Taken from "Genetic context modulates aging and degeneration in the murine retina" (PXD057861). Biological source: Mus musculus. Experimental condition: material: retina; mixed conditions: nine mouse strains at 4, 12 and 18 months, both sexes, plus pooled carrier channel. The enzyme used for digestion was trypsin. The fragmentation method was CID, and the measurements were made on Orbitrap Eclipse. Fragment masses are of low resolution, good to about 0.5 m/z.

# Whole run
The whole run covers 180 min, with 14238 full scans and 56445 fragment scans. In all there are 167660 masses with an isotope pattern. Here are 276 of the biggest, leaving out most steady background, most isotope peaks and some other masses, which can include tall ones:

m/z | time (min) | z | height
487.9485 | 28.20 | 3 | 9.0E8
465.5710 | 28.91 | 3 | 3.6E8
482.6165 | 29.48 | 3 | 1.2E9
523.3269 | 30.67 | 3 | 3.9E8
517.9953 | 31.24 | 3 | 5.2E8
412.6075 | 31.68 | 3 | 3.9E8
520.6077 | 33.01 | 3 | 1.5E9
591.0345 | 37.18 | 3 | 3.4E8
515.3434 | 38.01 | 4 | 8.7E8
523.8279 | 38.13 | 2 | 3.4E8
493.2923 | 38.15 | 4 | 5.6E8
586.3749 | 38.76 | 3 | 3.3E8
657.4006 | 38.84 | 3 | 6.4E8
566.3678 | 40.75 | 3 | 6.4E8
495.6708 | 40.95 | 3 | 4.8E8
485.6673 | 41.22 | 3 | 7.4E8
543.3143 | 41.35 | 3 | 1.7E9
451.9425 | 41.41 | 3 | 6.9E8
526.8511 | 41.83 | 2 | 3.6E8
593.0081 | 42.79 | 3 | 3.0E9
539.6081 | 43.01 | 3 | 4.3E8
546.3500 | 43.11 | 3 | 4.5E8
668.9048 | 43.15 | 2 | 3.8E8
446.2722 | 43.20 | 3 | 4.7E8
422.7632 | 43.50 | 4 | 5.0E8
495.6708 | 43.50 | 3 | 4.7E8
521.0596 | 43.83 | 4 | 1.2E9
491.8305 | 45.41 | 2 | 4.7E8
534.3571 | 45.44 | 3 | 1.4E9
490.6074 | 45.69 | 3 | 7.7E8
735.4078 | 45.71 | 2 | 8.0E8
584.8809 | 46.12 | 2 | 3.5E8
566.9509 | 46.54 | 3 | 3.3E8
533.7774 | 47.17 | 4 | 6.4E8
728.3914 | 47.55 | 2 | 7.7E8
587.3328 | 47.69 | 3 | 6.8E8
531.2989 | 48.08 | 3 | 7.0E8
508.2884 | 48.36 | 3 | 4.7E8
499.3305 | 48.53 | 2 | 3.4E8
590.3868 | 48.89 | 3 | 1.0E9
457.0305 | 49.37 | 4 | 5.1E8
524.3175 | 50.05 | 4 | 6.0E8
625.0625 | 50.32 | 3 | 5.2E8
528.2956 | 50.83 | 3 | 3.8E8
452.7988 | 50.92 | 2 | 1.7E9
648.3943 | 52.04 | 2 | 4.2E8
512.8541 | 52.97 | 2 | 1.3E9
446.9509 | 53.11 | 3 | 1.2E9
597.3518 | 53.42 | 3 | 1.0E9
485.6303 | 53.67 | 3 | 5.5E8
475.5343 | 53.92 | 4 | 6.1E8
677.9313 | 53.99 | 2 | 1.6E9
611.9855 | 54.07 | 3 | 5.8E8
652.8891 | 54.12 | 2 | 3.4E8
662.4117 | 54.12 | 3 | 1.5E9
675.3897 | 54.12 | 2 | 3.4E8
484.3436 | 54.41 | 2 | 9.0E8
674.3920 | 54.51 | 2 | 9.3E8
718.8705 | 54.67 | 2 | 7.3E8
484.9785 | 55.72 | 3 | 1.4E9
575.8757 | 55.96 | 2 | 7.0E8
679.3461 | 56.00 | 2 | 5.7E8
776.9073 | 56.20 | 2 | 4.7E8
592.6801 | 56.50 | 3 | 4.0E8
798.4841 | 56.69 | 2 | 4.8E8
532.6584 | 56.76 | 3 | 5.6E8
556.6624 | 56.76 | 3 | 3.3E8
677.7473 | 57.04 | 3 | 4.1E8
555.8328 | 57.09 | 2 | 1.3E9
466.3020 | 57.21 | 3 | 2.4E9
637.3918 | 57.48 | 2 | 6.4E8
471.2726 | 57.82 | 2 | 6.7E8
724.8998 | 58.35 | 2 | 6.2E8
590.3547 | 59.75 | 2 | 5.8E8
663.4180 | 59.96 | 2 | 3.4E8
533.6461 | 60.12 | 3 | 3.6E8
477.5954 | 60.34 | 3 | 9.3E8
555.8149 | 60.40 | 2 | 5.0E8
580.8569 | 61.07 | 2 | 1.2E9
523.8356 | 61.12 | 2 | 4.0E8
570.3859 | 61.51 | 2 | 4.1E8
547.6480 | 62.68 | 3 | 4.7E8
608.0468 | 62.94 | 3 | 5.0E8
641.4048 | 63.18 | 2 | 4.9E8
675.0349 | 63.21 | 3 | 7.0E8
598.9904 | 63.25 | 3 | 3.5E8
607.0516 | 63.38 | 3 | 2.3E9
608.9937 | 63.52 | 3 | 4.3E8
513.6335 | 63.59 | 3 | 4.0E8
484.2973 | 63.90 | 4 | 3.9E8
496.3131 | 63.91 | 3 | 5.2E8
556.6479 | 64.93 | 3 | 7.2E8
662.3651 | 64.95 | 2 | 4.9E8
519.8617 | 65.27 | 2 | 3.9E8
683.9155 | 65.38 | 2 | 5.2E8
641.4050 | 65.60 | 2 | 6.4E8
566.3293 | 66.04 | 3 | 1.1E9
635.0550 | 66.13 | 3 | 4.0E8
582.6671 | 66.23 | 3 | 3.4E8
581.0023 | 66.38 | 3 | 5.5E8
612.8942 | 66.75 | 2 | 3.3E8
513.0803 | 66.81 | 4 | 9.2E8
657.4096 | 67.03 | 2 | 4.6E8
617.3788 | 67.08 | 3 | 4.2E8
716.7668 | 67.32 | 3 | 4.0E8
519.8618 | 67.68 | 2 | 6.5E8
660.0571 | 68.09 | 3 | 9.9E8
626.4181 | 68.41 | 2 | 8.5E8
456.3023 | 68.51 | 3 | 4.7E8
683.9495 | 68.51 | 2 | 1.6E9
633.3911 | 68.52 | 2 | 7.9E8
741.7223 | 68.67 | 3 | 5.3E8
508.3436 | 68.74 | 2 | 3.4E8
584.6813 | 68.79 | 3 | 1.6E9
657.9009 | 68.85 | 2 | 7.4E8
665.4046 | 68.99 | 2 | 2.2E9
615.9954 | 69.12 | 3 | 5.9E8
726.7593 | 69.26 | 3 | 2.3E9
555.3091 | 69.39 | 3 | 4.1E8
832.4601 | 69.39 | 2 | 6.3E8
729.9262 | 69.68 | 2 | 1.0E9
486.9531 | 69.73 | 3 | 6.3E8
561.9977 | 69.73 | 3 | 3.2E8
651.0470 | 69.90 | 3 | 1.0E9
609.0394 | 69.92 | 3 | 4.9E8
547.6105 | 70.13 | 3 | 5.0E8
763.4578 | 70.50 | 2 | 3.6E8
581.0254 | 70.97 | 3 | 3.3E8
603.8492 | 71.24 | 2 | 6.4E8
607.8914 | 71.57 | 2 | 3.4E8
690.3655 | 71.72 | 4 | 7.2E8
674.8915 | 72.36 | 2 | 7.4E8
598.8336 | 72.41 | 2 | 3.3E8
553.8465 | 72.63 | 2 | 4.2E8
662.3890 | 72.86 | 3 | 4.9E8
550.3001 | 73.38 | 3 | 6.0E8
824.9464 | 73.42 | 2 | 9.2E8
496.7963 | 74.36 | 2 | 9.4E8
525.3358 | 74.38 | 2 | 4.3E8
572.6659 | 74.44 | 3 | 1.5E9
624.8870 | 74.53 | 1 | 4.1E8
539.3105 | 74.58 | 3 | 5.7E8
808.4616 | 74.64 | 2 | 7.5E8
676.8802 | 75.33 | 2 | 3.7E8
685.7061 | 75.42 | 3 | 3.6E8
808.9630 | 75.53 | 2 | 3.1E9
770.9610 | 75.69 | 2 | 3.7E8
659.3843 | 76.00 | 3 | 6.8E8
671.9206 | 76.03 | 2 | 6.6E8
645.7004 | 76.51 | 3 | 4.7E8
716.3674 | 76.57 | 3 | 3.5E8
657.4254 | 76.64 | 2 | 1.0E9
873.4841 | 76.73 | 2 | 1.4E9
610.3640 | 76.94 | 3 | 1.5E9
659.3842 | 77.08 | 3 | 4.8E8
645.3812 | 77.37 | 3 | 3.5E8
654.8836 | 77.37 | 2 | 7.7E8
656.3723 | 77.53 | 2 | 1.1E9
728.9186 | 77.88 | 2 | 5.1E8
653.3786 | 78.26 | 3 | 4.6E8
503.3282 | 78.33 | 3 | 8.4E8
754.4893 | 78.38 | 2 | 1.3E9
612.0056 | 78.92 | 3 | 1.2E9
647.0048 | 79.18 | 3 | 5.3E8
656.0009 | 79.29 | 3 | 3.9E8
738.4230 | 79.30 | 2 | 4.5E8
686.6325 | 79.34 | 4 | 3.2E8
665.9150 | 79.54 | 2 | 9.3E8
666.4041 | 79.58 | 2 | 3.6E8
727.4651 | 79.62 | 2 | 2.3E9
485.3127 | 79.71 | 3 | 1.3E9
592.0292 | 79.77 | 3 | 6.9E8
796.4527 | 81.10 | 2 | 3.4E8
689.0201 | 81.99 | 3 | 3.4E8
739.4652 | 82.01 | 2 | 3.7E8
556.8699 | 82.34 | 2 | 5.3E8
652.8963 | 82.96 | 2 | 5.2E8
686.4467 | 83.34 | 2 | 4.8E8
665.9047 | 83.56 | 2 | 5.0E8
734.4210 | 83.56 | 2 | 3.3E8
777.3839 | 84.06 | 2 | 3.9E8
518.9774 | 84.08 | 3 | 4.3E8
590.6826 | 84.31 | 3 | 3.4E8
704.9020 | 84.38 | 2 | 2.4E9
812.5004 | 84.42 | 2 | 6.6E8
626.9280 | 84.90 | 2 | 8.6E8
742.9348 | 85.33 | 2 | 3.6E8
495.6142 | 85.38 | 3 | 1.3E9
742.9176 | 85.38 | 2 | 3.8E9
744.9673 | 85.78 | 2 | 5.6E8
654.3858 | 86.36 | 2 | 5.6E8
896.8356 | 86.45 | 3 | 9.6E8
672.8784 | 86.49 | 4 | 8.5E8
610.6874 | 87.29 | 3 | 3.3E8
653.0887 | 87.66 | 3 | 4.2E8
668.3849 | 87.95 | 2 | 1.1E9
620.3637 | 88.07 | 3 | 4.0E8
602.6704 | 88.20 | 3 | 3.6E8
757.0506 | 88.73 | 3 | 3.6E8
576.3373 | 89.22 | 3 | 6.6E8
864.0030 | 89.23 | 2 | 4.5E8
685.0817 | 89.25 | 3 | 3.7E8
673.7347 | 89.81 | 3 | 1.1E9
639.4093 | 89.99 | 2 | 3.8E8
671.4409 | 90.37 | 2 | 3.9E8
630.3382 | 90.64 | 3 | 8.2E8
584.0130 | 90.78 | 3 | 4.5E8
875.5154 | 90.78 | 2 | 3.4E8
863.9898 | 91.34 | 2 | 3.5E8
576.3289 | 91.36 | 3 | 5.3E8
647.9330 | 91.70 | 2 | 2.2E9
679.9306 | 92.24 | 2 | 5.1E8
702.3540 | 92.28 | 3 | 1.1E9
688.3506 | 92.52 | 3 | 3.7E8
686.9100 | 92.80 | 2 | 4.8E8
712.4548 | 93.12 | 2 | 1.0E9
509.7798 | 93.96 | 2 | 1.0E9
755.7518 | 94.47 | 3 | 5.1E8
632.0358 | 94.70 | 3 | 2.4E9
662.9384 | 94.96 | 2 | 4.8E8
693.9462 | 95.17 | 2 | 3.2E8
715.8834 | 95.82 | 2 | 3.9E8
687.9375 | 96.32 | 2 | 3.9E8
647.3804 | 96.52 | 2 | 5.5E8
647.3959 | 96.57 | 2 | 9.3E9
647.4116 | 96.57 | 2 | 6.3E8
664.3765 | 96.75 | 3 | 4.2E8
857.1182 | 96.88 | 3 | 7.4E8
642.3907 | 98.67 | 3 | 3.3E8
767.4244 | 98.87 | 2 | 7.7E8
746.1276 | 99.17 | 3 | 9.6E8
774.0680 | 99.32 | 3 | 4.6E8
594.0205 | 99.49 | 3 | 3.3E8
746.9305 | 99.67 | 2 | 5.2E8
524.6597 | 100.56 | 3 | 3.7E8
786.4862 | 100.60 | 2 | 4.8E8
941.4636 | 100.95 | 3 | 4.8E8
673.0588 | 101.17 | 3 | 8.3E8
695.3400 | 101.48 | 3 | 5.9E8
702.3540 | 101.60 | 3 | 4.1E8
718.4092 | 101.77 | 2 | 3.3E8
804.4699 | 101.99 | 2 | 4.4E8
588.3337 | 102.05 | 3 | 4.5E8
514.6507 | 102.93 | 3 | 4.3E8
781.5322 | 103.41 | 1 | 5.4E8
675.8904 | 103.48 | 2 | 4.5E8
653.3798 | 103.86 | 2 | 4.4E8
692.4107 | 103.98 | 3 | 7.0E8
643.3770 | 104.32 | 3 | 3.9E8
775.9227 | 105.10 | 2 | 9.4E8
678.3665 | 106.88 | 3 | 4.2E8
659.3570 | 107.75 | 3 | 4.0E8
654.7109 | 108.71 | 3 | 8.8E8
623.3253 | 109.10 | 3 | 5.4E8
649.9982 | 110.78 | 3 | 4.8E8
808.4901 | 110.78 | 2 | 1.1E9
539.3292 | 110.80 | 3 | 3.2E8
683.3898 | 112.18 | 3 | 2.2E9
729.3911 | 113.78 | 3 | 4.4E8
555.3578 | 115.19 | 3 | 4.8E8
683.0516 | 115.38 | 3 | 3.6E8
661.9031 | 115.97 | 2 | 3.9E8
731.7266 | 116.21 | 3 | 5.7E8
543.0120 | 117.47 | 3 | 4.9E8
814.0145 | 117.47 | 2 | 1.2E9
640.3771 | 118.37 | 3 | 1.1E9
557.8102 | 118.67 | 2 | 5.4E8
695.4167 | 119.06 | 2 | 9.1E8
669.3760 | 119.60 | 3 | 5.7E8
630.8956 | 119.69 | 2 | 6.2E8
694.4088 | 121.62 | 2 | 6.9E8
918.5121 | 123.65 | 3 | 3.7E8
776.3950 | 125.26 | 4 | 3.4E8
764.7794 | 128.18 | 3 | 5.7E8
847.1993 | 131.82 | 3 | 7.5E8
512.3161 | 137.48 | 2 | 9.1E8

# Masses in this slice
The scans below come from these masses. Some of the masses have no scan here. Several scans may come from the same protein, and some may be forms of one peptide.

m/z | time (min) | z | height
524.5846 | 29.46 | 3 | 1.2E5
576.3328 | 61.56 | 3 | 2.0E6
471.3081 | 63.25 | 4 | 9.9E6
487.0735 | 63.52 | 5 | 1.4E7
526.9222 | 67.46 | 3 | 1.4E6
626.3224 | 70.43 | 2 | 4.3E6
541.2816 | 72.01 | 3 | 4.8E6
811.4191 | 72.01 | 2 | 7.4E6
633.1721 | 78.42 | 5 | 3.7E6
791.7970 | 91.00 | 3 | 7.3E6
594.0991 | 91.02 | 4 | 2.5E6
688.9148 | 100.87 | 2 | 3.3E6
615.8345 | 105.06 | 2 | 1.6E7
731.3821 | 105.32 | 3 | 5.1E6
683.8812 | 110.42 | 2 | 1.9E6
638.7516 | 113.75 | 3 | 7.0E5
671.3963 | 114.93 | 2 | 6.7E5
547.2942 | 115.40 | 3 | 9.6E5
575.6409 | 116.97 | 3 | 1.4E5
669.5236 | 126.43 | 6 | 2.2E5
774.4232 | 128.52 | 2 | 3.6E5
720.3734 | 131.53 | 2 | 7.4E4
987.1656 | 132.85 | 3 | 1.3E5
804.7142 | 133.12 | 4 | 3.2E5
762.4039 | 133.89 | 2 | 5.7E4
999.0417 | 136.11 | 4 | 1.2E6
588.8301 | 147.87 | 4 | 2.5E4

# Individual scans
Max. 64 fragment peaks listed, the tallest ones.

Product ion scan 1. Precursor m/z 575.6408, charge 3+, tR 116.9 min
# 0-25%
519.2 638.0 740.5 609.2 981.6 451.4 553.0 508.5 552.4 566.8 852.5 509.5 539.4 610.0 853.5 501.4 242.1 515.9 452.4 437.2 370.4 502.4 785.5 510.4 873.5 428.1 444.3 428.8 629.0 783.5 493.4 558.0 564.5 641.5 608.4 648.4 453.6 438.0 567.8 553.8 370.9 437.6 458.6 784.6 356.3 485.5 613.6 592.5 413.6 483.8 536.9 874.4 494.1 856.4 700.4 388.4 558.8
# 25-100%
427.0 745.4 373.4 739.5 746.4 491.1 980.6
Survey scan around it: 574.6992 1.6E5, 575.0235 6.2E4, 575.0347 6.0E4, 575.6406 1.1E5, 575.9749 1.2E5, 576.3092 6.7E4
Top candidate: [TMTpro]-TWFLQPFGPDGR (prob. 0.99)
Protein: Thrombospondin type-1 domain-containing protein 7A (Thsd7a, Q69ZU6)
Explained peaks:
* 444.3 = y4
* 501.4 = y5
* 648.4 = y6
* 745.4 = y7
* 373.4 = y7^2
* 873.5 = y8
* 592.5 = b2
* 739.5 = b3
* 852.5 = b4
* 427.0 = b4^2
* 980.6 = b5
* 491.1 = b5^2
* 539.4 = b6^2
* 641.5 = b8^2
* 740.5 = b3 iso1
* 746.4 = y7 iso1
* 874.4 = y8 iso1
* 981.6 = b5 iso1

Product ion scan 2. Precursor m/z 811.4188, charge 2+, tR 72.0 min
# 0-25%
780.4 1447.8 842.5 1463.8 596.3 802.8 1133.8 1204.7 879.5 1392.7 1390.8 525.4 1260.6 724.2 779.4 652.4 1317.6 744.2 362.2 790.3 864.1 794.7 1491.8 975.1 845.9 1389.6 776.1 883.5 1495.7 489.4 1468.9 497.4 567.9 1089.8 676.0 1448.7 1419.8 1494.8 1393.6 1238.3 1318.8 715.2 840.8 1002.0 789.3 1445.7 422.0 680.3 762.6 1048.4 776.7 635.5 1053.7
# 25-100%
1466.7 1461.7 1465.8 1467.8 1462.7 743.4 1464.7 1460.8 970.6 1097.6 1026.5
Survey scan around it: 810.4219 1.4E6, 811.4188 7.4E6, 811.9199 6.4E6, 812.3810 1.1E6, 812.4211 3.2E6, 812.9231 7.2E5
Top candidate: [TMTpro]-GYAFVQYANER (prob. 0.99)
Protein: RNA-binding protein Raly (Raly, Q64012)
Explained peaks:
* 489.4 = y4
* 652.4 = y5
* 780.4 = y6
* 879.5 = y7
* 1026.5 = y8
* 1097.6 = y9
* 1260.6 = y10
* 362.2 = b1
* 525.4 = b2
* 596.3 = b3
* 743.4 = b4
* 842.5 = b5
* 970.6 = b6
* 1133.8 = b7
* 1204.7 = b8
* 1447.8 = b10
* 497.4 = a2
* 1419.8 = a10
* 802.8 = p-H2O^2
* 744.2 = b4 iso1
* 1448.7 = b10 iso1

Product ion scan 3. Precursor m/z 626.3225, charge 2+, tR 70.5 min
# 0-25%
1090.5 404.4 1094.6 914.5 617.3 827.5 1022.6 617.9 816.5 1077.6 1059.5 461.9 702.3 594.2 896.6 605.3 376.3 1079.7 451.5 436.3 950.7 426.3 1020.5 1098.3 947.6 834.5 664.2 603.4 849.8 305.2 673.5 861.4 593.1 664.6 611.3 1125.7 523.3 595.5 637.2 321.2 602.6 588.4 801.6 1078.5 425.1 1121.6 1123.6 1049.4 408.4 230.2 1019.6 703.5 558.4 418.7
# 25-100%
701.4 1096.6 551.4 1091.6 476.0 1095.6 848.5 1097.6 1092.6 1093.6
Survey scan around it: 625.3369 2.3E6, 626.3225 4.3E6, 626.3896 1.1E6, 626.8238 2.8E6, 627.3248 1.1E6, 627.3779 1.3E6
Top candidate: [TMTpro]-MDLYSYR (prob. 0.99)
Protein: Methylmalonate-semialdehyde/malonate-semialdehyde dehydrogenase [acylating], mitochondrial (Aldh6a1, Q9EQ20)
Explained peaks:
* 425.1 = y3
* 588.4 = y4
* 701.4 = y5
* 816.5 = y6
* 436.3 = b1
* 551.4 = b2
* 827.5 = b4
* 914.5 = b5
* 1077.6 = b6
* 321.2 = y2-NH3
* 1059.5 = b6-H2O
* 523.3 = a2
* 617.3 = p-H2O^2
* 702.3 = y5 iso1
* 1078.5 = b6 iso1

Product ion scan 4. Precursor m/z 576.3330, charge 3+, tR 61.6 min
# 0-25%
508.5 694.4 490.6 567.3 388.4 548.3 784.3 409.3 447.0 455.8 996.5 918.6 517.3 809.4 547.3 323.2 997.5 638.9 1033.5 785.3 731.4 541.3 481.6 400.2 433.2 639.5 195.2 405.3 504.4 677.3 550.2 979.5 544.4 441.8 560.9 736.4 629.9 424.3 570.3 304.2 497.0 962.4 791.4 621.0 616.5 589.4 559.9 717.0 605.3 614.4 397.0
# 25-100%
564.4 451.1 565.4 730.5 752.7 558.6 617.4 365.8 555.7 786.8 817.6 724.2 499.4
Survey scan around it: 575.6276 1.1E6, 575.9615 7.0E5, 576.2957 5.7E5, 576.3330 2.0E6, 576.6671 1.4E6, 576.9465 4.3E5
Top candidate: [TMTpro]-AQIISTDENK[TMTpro] (prob. 0.99)
Protein: Tudor domain-containing protein 7 (Tdrd7, Q8K1H1)
Explained peaks:
* 565.4 = y2
* 694.4 = y3
* 809.4 = y4
* 405.3 = y4^2
* 455.8 = y5^2
* 499.4 = y6^2
* 555.7 = y7^2
* 504.4 = b2
* 617.4 = b3
* 730.5 = b4
* 365.8 = b4^2
* 817.6 = b5
* 409.3 = b5^2
* 918.6 = b6
* 517.3 = b7^2
* 638.9 = b9^2
* 548.3 = y2-NH3
* 791.4 = y4-H2O
* 979.5 = y6-H2O
* 451.1 = b6-H2O^2
* 508.5 = b7-H2O^2
* 629.9 = b9-H2O^2
* 589.4 = a3
* 570.3 = p-H2O^3
* 731.4 = b4 iso1

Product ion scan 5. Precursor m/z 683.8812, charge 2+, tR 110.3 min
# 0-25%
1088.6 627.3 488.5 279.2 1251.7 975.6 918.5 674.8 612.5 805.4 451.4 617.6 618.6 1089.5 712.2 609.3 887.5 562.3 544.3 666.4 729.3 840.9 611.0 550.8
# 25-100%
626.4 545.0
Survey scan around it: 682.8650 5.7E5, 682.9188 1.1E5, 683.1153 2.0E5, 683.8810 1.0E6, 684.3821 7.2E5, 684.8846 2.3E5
Top candidate: [TMTpro]-LDSGQLGLYP (prob. 0.90)
Protein: Protein kinase C and casein kinase substrate in neurons protein 1 (Pacsin1, Q61644)
Explained peaks:
* 279.2 = y2
* 805.4 = b5
* 918.5 = b6
* 975.6 = b7
* 1088.6 = b8
* 1251.7 = b9
* 674.8 = p-H2O^2
* 1089.5 = b8 iso1

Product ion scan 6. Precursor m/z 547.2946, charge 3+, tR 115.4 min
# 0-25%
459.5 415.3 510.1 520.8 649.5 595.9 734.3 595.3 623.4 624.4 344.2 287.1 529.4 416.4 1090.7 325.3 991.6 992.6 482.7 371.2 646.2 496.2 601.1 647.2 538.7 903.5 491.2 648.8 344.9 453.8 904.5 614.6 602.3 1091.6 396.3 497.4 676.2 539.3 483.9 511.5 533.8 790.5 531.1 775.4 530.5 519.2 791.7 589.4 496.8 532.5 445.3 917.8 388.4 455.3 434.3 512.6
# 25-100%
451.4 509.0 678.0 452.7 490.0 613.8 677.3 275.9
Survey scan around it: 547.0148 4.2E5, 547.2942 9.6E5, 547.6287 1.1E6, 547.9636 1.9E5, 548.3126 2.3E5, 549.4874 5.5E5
Top candidate: [Acetyl]-MLGAEGGEGFVVK[TMTpro] (prob. 0.99)
Protein: Heterogeneous nuclear ribonucleoprotein H (Hnrnph1, O35737)
Explained peaks:
* 451.4 = y1
* 275.9 = y2^2
* 649.5 = y3
* 325.3 = y3^2
* 613.8 = y9^2
* 677.3 = y11^2
* 734.3 = y12^2
* 287.1 = b2
* 344.2 = b3
* 415.3 = b4
* 991.6 = b10
* 1090.7 = b11
* 595.3 = b12^2
* 532.5 = y2-H2O
* 1091.6 = b11 iso1

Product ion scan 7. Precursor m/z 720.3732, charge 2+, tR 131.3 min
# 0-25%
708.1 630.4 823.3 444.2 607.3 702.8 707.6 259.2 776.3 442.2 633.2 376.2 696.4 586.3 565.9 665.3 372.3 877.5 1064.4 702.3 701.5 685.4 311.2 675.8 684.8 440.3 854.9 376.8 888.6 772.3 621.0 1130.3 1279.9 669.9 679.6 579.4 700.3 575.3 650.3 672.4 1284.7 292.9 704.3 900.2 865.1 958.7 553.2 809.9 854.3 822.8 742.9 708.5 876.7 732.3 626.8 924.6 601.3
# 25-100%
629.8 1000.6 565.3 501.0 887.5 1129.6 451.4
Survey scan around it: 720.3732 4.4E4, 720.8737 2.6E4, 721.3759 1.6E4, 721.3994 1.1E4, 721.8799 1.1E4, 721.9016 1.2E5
Top candidate: [TMTpro]-APIDWIEEY (prob. 0.99)
Protein: Alpha-1,3/1,6-mannosyltransferase ALG2 (Alg2, Q9DBE8)
Explained peaks:
* 311.2 = y2
* 440.3 = y3
* 553.2 = y4
* 854.3 = y6
* 1064.4 = y8
* 376.2 = b1
* 586.3 = b3
* 887.5 = b5
* 1000.6 = b6
* 1129.6 = b7
* 888.6 = b5 iso1

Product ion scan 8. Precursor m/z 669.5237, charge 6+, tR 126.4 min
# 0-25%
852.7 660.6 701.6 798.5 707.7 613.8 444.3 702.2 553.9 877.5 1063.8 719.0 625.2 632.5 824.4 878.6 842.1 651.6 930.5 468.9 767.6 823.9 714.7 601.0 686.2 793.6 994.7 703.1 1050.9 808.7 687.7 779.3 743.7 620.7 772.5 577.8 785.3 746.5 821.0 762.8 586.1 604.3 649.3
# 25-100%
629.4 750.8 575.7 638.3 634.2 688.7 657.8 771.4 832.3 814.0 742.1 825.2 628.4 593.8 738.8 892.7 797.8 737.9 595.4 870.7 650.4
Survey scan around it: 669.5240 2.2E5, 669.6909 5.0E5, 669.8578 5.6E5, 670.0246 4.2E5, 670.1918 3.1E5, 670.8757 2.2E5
Top candidate: [TMTpro]-NETLDATHLAEFHQIEGVIADHGLTLGHLMGVLR (prob. 0.99)
Protein: Phenylalanine--tRNA ligase alpha subunit (Farsa, Q8C0C7)
Explained peaks:
* 444.3 = y4
* 575.7 = y5
* 688.7 = y6
* 634.2 = y12^2
* 930.5 = y18^2
* 994.7 = y19^2
* 686.2 = b10^2
* 750.8 = b11^2
* 632.5 = b3-NH3
* 808.7 = y7-NH3 or b19^3
* 892.7 = b13^2 or y17-H2O^2

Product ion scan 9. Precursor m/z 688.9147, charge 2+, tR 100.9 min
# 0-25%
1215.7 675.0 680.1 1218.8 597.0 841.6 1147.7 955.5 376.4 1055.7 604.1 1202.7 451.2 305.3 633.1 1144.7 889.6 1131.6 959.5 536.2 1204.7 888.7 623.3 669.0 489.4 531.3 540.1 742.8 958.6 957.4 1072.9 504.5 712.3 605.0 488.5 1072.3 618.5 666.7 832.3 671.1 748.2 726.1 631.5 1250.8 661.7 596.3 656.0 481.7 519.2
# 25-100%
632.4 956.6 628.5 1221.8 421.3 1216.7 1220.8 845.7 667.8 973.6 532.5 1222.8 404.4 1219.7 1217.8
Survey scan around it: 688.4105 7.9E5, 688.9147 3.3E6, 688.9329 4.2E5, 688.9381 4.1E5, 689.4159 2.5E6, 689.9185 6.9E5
Top candidate: [TMTpro]-VQPLVDVFR (prob. 0.99)
Protein: Tudor domain-containing protein 7 (Tdrd7, Q8K1H1)
Explained peaks:
* 421.3 = y3
* 845.7 = y7
* 973.6 = y8
* 404.4 = b1
* 532.5 = b2
* 841.6 = b5
* 956.6 = b6
* 1055.7 = b7
* 1202.7 = b8
* 305.3 = y2-NH3
* 618.5 = y5-NH3
* 376.4 = a1
* 504.5 = a2
* 680.1 = p-H2O^2

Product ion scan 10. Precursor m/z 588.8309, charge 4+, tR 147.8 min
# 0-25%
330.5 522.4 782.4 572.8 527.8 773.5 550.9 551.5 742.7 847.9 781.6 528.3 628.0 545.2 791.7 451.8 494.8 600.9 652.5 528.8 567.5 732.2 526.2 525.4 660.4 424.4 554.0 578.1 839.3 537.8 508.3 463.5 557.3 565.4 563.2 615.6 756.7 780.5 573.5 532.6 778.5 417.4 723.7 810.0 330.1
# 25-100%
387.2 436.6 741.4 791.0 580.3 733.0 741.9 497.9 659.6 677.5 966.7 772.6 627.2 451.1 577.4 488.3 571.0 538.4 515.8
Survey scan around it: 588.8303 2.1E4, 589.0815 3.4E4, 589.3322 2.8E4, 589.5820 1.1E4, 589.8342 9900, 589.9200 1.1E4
Top candidate: [TMTpro]-ALVALVQTVVEHTNPWDR (prob. 0.98)
Protein: Tudor domain-containing protein 7 (Tdrd7, Q8K1H1)
Explained peaks:
* 573.5 = y4
* 577.4 = y9^2
* 627.2 = y10^2
* 677.5 = y11^2
* 741.4 = y12^2
* 791.0 = y13^2
* 659.6 = b4
* 772.6 = b5
* 527.8 = y8^2 or y13^3
* 660.4 = b4 iso1
* 773.5 = b5 iso1

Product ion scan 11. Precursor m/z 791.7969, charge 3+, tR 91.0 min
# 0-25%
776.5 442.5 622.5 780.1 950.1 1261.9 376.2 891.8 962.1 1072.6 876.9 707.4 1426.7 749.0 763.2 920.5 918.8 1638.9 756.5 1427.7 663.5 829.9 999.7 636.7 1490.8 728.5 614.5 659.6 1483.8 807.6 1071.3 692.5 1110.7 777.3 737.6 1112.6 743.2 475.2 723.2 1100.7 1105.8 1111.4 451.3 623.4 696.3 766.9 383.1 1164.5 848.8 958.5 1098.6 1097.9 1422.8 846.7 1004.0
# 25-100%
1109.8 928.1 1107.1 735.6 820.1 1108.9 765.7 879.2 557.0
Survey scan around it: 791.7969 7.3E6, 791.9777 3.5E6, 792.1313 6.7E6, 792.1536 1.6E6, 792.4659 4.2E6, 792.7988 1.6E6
Top candidate: [TMTpro]-AVFIPAGWDNDK[TMTpro]K[TMTpro] (prob. 0.99)
Protein: Cytoplasmic dynein 1 light intermediate chain 1 (Dync1li1, Q8R1Q8)
Explained peaks:
* 451.3 = y1
* 442.5 = y2^2
* 557.0 = y4^2
* 614.5 = y5^2
* 707.4 = y6^2
* 1638.9 = y9
* 820.1 = y9^2
* 876.9 = y10^2
* 950.1 = y11^2
* 999.7 = y12^2
* 376.2 = b1
* 622.5 = b3
* 735.6 = b4
* 1261.9 = b9
* 1490.8 = b11
* 962.1 = b12^2
* 623.4 = b3 iso1

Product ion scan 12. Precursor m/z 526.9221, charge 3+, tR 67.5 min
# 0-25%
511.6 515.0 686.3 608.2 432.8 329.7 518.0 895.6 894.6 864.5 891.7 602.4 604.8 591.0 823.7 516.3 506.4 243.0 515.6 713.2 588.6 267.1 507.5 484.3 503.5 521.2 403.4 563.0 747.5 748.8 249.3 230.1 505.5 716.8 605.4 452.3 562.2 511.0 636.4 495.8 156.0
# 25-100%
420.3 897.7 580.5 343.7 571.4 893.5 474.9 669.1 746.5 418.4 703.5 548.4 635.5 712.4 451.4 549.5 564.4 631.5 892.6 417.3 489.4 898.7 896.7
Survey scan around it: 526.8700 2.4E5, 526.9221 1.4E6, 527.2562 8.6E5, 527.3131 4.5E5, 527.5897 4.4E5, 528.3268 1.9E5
Top candidate: [TMTpro]-DEHFDFIQSH (prob. 0.99)
Protein: Cytoplasmic dynein 1 light intermediate chain 1 (Dync1li1, Q8R1Q8)
Explained peaks:
* 484.3 = y4
* 631.5 = y5
* 746.5 = y6
* 893.5 = y7
* 580.5 = y9^2
* 420.3 = b1
* 686.3 = b3
* 417.3 = b4^2
* 474.9 = b5^2
* 548.4 = b6^2
* 604.8 = b7^2
* 669.1 = b8^2
* 712.4 = b9^2
* 521.2 = p-H2O^3
* 747.5 = y6 iso1
* 894.6 = y7 iso1

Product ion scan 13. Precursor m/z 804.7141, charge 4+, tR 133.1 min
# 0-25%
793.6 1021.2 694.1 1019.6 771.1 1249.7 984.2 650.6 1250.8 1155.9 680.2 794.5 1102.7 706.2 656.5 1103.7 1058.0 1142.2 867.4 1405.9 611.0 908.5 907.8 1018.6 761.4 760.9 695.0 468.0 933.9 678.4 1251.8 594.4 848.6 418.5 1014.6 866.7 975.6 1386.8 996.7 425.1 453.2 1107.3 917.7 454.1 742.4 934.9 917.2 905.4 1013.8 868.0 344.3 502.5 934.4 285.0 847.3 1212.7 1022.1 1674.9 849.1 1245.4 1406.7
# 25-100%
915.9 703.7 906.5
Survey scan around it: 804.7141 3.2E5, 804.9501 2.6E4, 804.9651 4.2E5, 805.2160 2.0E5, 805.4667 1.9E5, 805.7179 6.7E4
Top candidate: [TMTpro]-LLFDIPVFHPLVDPTSGELDVK[TMTpro]R (prob. 0.99)
Protein: AKT-interacting protein (Aktip, Q64362)
Explained peaks:
* 468.0 = y5^2
* 1405.9 = y10
* 703.7 = y10^2
* 760.9 = y11^2
* 867.4 = y13^2
* 915.9 = y14^2
* 611.0 = y14^3
* 984.2 = y15^2
* 656.5 = y15^3
* 1058.0 = y16^2
* 1155.9 = y18^2
* 771.1 = y18^3
* 678.4 = b3
* 793.6 = b4
* 906.5 = b5
* 1249.7 = b8
* 694.1 = b9^2
* 794.5 = b4 iso1
* 1250.8 = b8 iso1

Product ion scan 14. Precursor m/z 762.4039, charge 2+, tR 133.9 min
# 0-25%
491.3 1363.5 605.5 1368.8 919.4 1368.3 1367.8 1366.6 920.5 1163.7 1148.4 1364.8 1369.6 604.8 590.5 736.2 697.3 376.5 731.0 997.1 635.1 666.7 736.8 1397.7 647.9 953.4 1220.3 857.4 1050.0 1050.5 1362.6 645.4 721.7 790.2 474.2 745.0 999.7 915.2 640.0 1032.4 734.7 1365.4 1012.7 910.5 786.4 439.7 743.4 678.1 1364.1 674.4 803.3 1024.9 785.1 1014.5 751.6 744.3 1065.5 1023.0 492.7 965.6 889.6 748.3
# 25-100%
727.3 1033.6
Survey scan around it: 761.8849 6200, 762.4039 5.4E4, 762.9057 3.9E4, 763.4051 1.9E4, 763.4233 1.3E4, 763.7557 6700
Top candidate: [TMTpro]-ADIWEMLWR (prob. 0.99)
Protein: Melanoma-associated antigen E1 (Magee1, Q6PCZ4)
Explained peaks:
* 474.2 = y3
* 605.5 = y4
* 1033.6 = y7
* 1148.4 = y8
* 376.5 = b1
* 491.3 = b2
* 919.4 = b5
* 1050.5 = b6
* 1163.7 = b7

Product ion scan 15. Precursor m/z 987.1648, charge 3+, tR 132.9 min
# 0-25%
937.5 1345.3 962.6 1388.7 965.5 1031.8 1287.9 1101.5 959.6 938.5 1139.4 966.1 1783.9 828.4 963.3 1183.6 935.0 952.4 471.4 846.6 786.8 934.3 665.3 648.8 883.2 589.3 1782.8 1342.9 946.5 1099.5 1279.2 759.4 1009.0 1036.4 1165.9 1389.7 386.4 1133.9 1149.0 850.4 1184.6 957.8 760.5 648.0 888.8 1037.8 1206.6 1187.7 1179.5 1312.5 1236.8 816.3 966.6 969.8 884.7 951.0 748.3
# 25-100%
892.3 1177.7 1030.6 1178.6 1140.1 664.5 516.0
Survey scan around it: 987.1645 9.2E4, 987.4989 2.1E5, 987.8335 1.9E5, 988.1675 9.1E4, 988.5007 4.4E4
Top candidate: [TMTpro]-EEPVSLAFPNPYQFVSSVDYNPR (prob. 0.99)
Protein: Adhesion G protein-coupled receptor L1 (Adgrl1, Q80TR1)
Explained peaks:
* 386.4 = y3
* 664.5 = y5
* 850.4 = y7
* 937.5 = y8
* 1036.4 = y9
* 1183.6 = y10
* 786.8 = y13^2
* 1782.8 = y15
* 892.3 = y15^2
* 965.5 = y16^2
* 759.4 = b4
* 846.6 = b5
* 959.6 = b6
* 1030.6 = b7
* 516.0 = b7^2
* 1177.7 = b8
* 589.3 = b8^2
* 1388.7 = b10
* 962.6 = b14^2
* 1099.5 = b17^2
* 1287.9 = b20^2
* 883.2 = y15-H2O^2
* 828.4 = b5-H2O
* 665.3 = y5 iso1
* 938.5 = y8 iso1
* 1031.8 = b7 iso1
* 1178.6 = b8 iso1
* 1184.6 = y10 iso1
* 1389.7 = b10 iso1

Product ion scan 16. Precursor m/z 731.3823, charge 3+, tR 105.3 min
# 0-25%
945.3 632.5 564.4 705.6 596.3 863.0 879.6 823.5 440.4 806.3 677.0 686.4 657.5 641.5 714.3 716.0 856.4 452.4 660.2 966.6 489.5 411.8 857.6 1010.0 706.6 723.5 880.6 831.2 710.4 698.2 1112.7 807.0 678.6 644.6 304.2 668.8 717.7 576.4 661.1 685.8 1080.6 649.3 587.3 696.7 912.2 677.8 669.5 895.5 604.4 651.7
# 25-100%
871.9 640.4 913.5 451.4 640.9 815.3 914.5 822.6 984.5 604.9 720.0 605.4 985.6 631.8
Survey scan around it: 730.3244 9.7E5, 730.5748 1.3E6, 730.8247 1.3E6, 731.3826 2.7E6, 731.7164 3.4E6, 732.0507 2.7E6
Top candidate: [TMTpro]-AISFVGSNQAGEYIFER (prob. 0.99)
Protein: Methylmalonate-semialdehyde/malonate-semialdehyde dehydrogenase [acylating], mitochondrial (Aldh6a1, Q9EQ20)
Explained peaks:
* 304.2 = y2
* 451.4 = y3
* 564.4 = y4
* 856.4 = y6
* 913.5 = y7
* 984.5 = y8
* 1112.7 = y9
* 657.5 = y11^2
* 685.8 = y12^2
* 489.5 = b2
* 576.4 = b3
* 723.5 = b4
* 822.6 = b5
* 879.6 = b6
* 966.6 = b7
* 1080.6 = b8
* 604.9 = b9^2
* 640.4 = b10^2
* 815.3 = b13^2
* 871.9 = b14^2
* 945.3 = b15^2
* 710.4 = y5-NH3
* 895.5 = y7-H2O
* 677.0 = y12-H2O^2
* 705.6 = b4-H2O
* 452.4 = y3 iso1
* 706.6 = b4-H2O iso1
* 823.5 = b5 iso1
* 880.6 = b6 iso1
* 914.5 = y7 iso1
* 985.6 = y8 iso1

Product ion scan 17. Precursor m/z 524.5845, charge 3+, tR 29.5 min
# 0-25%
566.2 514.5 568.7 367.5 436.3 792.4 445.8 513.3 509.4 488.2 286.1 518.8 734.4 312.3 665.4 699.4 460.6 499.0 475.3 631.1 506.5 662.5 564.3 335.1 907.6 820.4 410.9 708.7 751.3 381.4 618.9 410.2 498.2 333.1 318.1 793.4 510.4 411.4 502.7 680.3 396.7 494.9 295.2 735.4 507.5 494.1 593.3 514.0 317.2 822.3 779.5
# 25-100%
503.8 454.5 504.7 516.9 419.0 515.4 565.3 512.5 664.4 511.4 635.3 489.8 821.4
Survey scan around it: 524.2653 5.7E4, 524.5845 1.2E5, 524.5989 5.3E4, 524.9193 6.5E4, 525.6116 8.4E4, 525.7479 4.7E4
Top candidate: [TMTpro]-AGC[Carbamidomethyl]SASVC[Carbamidomethyl]YHR (prob. 0.99)
Protein: Adenine nucleotide translocase lysine N-methyltransferase (Antkmt, Q501J2)
Explained peaks:
* 312.3 = y2
* 475.3 = y3
* 635.3 = y4
* 318.1 = y4^2
* 734.4 = y5
* 821.4 = y6
* 593.3 = b3
* 680.3 = b4
* 751.3 = b5
* 631.1 = b9^2
* 699.4 = b10^2
* 295.2 = y2-NH3
* 565.3 = a3
* 518.8 = p-H2O^3
* 735.4 = y5 iso1
* 822.3 = y6 iso1

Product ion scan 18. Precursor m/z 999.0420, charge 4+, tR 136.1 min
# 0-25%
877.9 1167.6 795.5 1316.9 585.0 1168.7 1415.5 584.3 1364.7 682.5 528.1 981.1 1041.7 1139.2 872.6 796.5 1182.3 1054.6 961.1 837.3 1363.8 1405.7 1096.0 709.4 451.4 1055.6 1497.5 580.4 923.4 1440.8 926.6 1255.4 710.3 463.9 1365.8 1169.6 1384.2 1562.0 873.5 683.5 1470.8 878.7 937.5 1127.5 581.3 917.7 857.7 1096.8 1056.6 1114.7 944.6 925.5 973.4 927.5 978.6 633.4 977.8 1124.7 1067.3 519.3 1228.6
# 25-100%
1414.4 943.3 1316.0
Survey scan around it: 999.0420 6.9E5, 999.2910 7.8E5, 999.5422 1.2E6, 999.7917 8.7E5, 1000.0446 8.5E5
Top candidate: [TMTpro]-VDYIMQLPVPMDAALNK[TMTpro]EELLEYEEK[TMTpro] (prob. 0.99)
Protein: Ubiquitin carboxyl-terminal hydrolase 5 (Usp5, P56399)
Explained peaks:
* 451.4 = y1
* 580.4 = y2
* 709.4 = y3
* 872.6 = y4
* 1114.7 = y6
* 1316.0 = y17^2
* 877.9 = y17^3
* 943.3 = y19^3
* 682.5 = b3
* 795.5 = b4
* 926.6 = b5
* 1054.6 = b6
* 528.1 = b6^2
* 1167.6 = b7
* 1363.8 = b9
* 581.3 = y2 iso1
* 683.5 = b3 iso1
* 796.5 = b4 iso1
* 873.5 = y4 iso1
* 927.5 = b5 iso1
* 1055.6 = b6 iso1
* 1168.7 = b7 iso1

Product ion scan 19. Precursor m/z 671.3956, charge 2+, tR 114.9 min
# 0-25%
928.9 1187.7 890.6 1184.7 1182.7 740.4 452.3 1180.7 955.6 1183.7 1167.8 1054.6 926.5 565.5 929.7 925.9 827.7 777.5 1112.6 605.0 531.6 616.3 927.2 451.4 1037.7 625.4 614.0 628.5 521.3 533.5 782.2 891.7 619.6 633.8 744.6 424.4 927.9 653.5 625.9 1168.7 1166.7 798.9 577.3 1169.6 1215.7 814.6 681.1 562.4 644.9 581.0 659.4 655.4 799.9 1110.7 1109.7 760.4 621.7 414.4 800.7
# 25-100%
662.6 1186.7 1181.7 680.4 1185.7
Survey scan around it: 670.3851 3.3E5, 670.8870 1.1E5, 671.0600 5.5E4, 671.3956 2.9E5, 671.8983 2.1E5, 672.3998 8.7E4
Top candidate: [TMTpro]-FLDFQVLR (prob. 0.99)
Protein: Melanoma-associated antigen E1 (Magee1, Q6PCZ4)
Explained peaks:
* 777.5 = y6
* 890.6 = y7
* 452.3 = b1
* 565.5 = b2
* 680.4 = b3
* 827.7 = b4
* 955.6 = b5
* 1054.6 = b6
* 1167.8 = b7
* 760.4 = y6-NH3
* 1037.7 = b6-NH3
* 424.4 = a1
* 891.7 = y7 iso1
* 1168.7 = b7 iso1

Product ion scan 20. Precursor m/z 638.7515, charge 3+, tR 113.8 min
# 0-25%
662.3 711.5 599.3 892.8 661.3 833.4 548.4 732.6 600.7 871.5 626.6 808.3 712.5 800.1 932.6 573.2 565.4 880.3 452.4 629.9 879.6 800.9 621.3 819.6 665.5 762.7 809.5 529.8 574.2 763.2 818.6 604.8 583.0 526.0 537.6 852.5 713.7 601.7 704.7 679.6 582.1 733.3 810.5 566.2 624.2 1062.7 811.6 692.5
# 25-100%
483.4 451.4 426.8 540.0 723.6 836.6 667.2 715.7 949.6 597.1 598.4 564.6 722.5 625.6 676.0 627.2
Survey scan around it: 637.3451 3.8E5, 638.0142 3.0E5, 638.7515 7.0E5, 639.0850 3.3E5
Top candidate: [TMTpro]-LAILHLINGTIK[TMTpro] (prob. 0.99)
Protein: Protein virilizer homolog (Virma, A2AIV2)
Explained peaks:
* 451.4 = y1
* 564.6 = y2
* 665.5 = y3
* 722.5 = y4
* 836.6 = y5
* 949.6 = y6
* 1062.7 = y7
* 600.7 = y8^2
* 715.7 = b4
* 426.8 = b5^2
* 483.4 = b6^2
* 540.0 = b7^2
* 597.1 = b8^2
* 625.6 = b9^2
* 676.0 = b10^2
* 732.6 = b11^2
* 818.6 = y5-H2O
* 819.6 = y5-NH3
* 667.2 = b10-H2O^2
* 723.6 = b11-H2O^2
* 452.4 = y1 iso1
* 565.4 = y2 iso1

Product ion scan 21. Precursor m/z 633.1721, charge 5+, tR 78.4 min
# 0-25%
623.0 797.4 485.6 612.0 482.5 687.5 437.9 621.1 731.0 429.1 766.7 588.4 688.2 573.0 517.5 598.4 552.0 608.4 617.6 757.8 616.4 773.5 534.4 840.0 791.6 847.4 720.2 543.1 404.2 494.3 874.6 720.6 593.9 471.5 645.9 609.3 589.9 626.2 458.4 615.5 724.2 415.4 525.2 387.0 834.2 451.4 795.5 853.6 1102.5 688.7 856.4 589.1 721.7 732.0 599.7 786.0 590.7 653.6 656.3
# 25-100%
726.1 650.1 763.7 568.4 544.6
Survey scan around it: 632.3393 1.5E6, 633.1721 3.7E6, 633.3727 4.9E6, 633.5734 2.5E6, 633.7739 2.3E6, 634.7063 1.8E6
Top candidate: [TMTpro]-VLAGQTLDINMAGEPK[TMTpro]PNRPK[TMTpro] (prob. 0.99)
Protein: RNA-binding protein Raly (Raly, Q64012)
Explained peaks:
* 451.4 = y1
* 568.4 = y10^3
* 612.0 = y11^3
* 650.1 = y12^3
* 726.1 = y14^3
* 763.7 = y15^3
* 797.4 = y16^3
* 404.2 = b1
* 517.5 = b2
* 588.4 = b3
* 773.5 = b5
* 874.6 = b6
* 437.9 = b6^2
* 731.0 = b11^2
* 766.7 = b12^2
* 687.5 = y3-NH3 or y13^3

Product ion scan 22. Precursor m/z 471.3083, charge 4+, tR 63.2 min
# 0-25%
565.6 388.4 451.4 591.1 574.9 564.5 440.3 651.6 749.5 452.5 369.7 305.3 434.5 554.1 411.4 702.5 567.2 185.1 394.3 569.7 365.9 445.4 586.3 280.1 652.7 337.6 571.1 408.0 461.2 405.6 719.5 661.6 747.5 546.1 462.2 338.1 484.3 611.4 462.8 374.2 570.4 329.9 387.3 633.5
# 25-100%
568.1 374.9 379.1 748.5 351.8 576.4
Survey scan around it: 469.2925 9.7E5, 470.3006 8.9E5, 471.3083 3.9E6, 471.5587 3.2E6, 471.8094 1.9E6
Top candidate: [TMTpro]-FIHK[TMTpro]PSLK[TMTpro] (prob. 0.99)
Protein: Alpha-1,3/1,6-mannosyltransferase ALG2 (Alg2, Q9DBE8)
Explained peaks:
* 451.4 = y1
* 564.5 = y2
* 651.6 = y3
* 748.5 = y4
* 374.9 = y4^2
* 591.1 = y5^2
* 565.6 = b2
* 702.5 = b3
* 351.8 = b3^2
* 568.1 = b4^2
* 379.1 = b4^3
* 365.9 = y4-H2O^2
* 440.3 = y6^3 or b6^3
* 652.7 = y3 iso1
* 749.5 = y4 iso1

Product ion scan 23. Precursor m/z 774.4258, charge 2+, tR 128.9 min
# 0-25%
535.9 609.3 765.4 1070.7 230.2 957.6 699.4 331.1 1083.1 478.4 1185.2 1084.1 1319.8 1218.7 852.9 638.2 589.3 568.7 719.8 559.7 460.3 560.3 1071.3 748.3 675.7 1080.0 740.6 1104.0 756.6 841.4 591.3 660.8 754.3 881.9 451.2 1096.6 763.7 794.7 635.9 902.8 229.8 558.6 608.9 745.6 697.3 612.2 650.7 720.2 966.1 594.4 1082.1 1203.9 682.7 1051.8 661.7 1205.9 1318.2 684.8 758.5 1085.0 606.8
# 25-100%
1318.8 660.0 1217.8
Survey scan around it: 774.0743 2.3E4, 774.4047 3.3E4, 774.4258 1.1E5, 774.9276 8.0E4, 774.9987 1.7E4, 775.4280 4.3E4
Top candidate: [TMTpro]-GVAYVYLFTPN (prob. 0.99)
Protein: Tudor domain-containing protein 7 (Tdrd7, Q8K1H1)
Explained peaks:
* 230.2 = y2
* 331.1 = y3
* 478.4 = y4
* 591.3 = y5
* 794.7 = b5
* 957.6 = b6
* 1070.7 = b7
* 1217.8 = b8
* 1318.8 = b9
* 460.3 = y4-H2O
* 765.4 = p-H2O^2
* 1218.7 = b8 iso1
* 1319.8 = b9 iso1

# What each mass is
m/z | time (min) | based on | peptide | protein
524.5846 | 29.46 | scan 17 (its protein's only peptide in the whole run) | [TMTpro]-AGC[Carbamidomethyl]SASVC[Carbamidomethyl]YHR | Antkmt (rests on one peptide)
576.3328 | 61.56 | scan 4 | [TMTpro]-AQIISTDENK[TMTpro] | Tdrd7
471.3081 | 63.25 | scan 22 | [TMTpro]-FIHK[TMTpro]PSLK[TMTpro] | Alg2
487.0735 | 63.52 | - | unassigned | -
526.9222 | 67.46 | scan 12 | [TMTpro]-DEHFDFIQSH | Dync1li1
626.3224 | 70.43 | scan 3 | [TMTpro]-MDLYSYR | Aldh6a1
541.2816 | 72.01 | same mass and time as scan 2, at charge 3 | [TMTpro]-GYAFVQYANER | Raly
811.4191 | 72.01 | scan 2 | [TMTpro]-GYAFVQYANER | Raly
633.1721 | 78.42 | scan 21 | [TMTpro]-VLAGQTLDINMAGEPK[TMTpro]PNRPK[TMTpro] | Raly
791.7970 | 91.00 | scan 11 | [TMTpro]-AVFIPAGWDNDK[TMTpro]K[TMTpro] | Dync1li1
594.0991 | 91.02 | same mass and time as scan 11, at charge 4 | [TMTpro]-AVFIPAGWDNDK[TMTpro]K[TMTpro] | Dync1li1
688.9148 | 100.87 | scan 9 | [TMTpro]-VQPLVDVFR | Tdrd7
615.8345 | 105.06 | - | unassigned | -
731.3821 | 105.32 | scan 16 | [TMTpro]-AISFVGSNQAGEYIFER | Aldh6a1
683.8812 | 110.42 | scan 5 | [TMTpro]-LDSGQLGLYP | Pacsin1
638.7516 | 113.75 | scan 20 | [TMTpro]-LAILHLINGTIK[TMTpro] | Virma
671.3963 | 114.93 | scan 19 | [TMTpro]-FLDFQVLR | Magee1
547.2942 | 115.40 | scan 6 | [Acetyl]-MLGAEGGEGFVVK[TMTpro] | Hnrnph1
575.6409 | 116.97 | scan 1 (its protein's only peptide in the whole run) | [TMTpro]-TWFLQPFGPDGR | Thsd7a (rests on one peptide)
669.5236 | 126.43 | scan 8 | [TMTpro]-NETLDATHLAEFHQIEGVIADHGLTLGHLMGVLR | Farsa
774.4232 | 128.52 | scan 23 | [TMTpro]-GVAYVYLFTPN | Tdrd7
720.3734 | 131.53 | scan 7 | [TMTpro]-APIDWIEEY | Alg2
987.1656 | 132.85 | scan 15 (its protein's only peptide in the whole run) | [TMTpro]-EEPVSLAFPNPYQFVSSVDYNPR | Adgrl1 (rests on one peptide)
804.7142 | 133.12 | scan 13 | [TMTpro]-LLFDIPVFHPLVDPTSGELDVK[TMTpro]R | Aktip
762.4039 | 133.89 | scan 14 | [TMTpro]-ADIWEMLWR | Magee1
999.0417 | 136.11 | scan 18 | [TMTpro]-VDYIMQLPVPMDAALNK[TMTpro]EELLEYEEK[TMTpro] | Usp5
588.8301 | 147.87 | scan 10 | [TMTpro]-ALVALVQTVVEHTNPWDR | Tdrd7

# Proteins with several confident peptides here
- Scans 2 and 21: 2 peptides of RNA-binding protein Raly (Raly, Q64012). These scans cover residues 56-66 and 79-99 of its 312 residues.
- Scans 3 and 16: 2 peptides of Methylmalonate-semialdehyde/malonate-semialdehyde dehydrogenase [acylating], mitochondrial (Aldh6a1, Q9EQ20). These scans cover residues 167-173 and 256-272 of its 535 residues.
- Scans 4, 9, 10 and 23: 4 peptides of Tudor domain-containing protein 7 (Tdrd7, Q8K1H1). These scans cover residues 520-529, 801-811, 993-1001 and 1036-1053 of its 1086 residues.
- Scans 7 and 22: 2 peptides of Alpha-1,3/1,6-mannosyltransferase ALG2 (Alg2, Q9DBE8). These scans cover residues 157-165 and 376-383 of its 415 residues.
- Scans 11 and 12: 2 peptides of Cytoplasmic dynein 1 light intermediate chain 1 (Dync1li1, Q8R1Q8). These scans cover residues 261-270 and 320-332 of its 523 residues.
- Scans 14 and 19: 2 peptides of Melanoma-associated antigen E1 (Magee1, Q6PCZ4). These scans cover residues 424-431 and 569-577 of its 918 residues.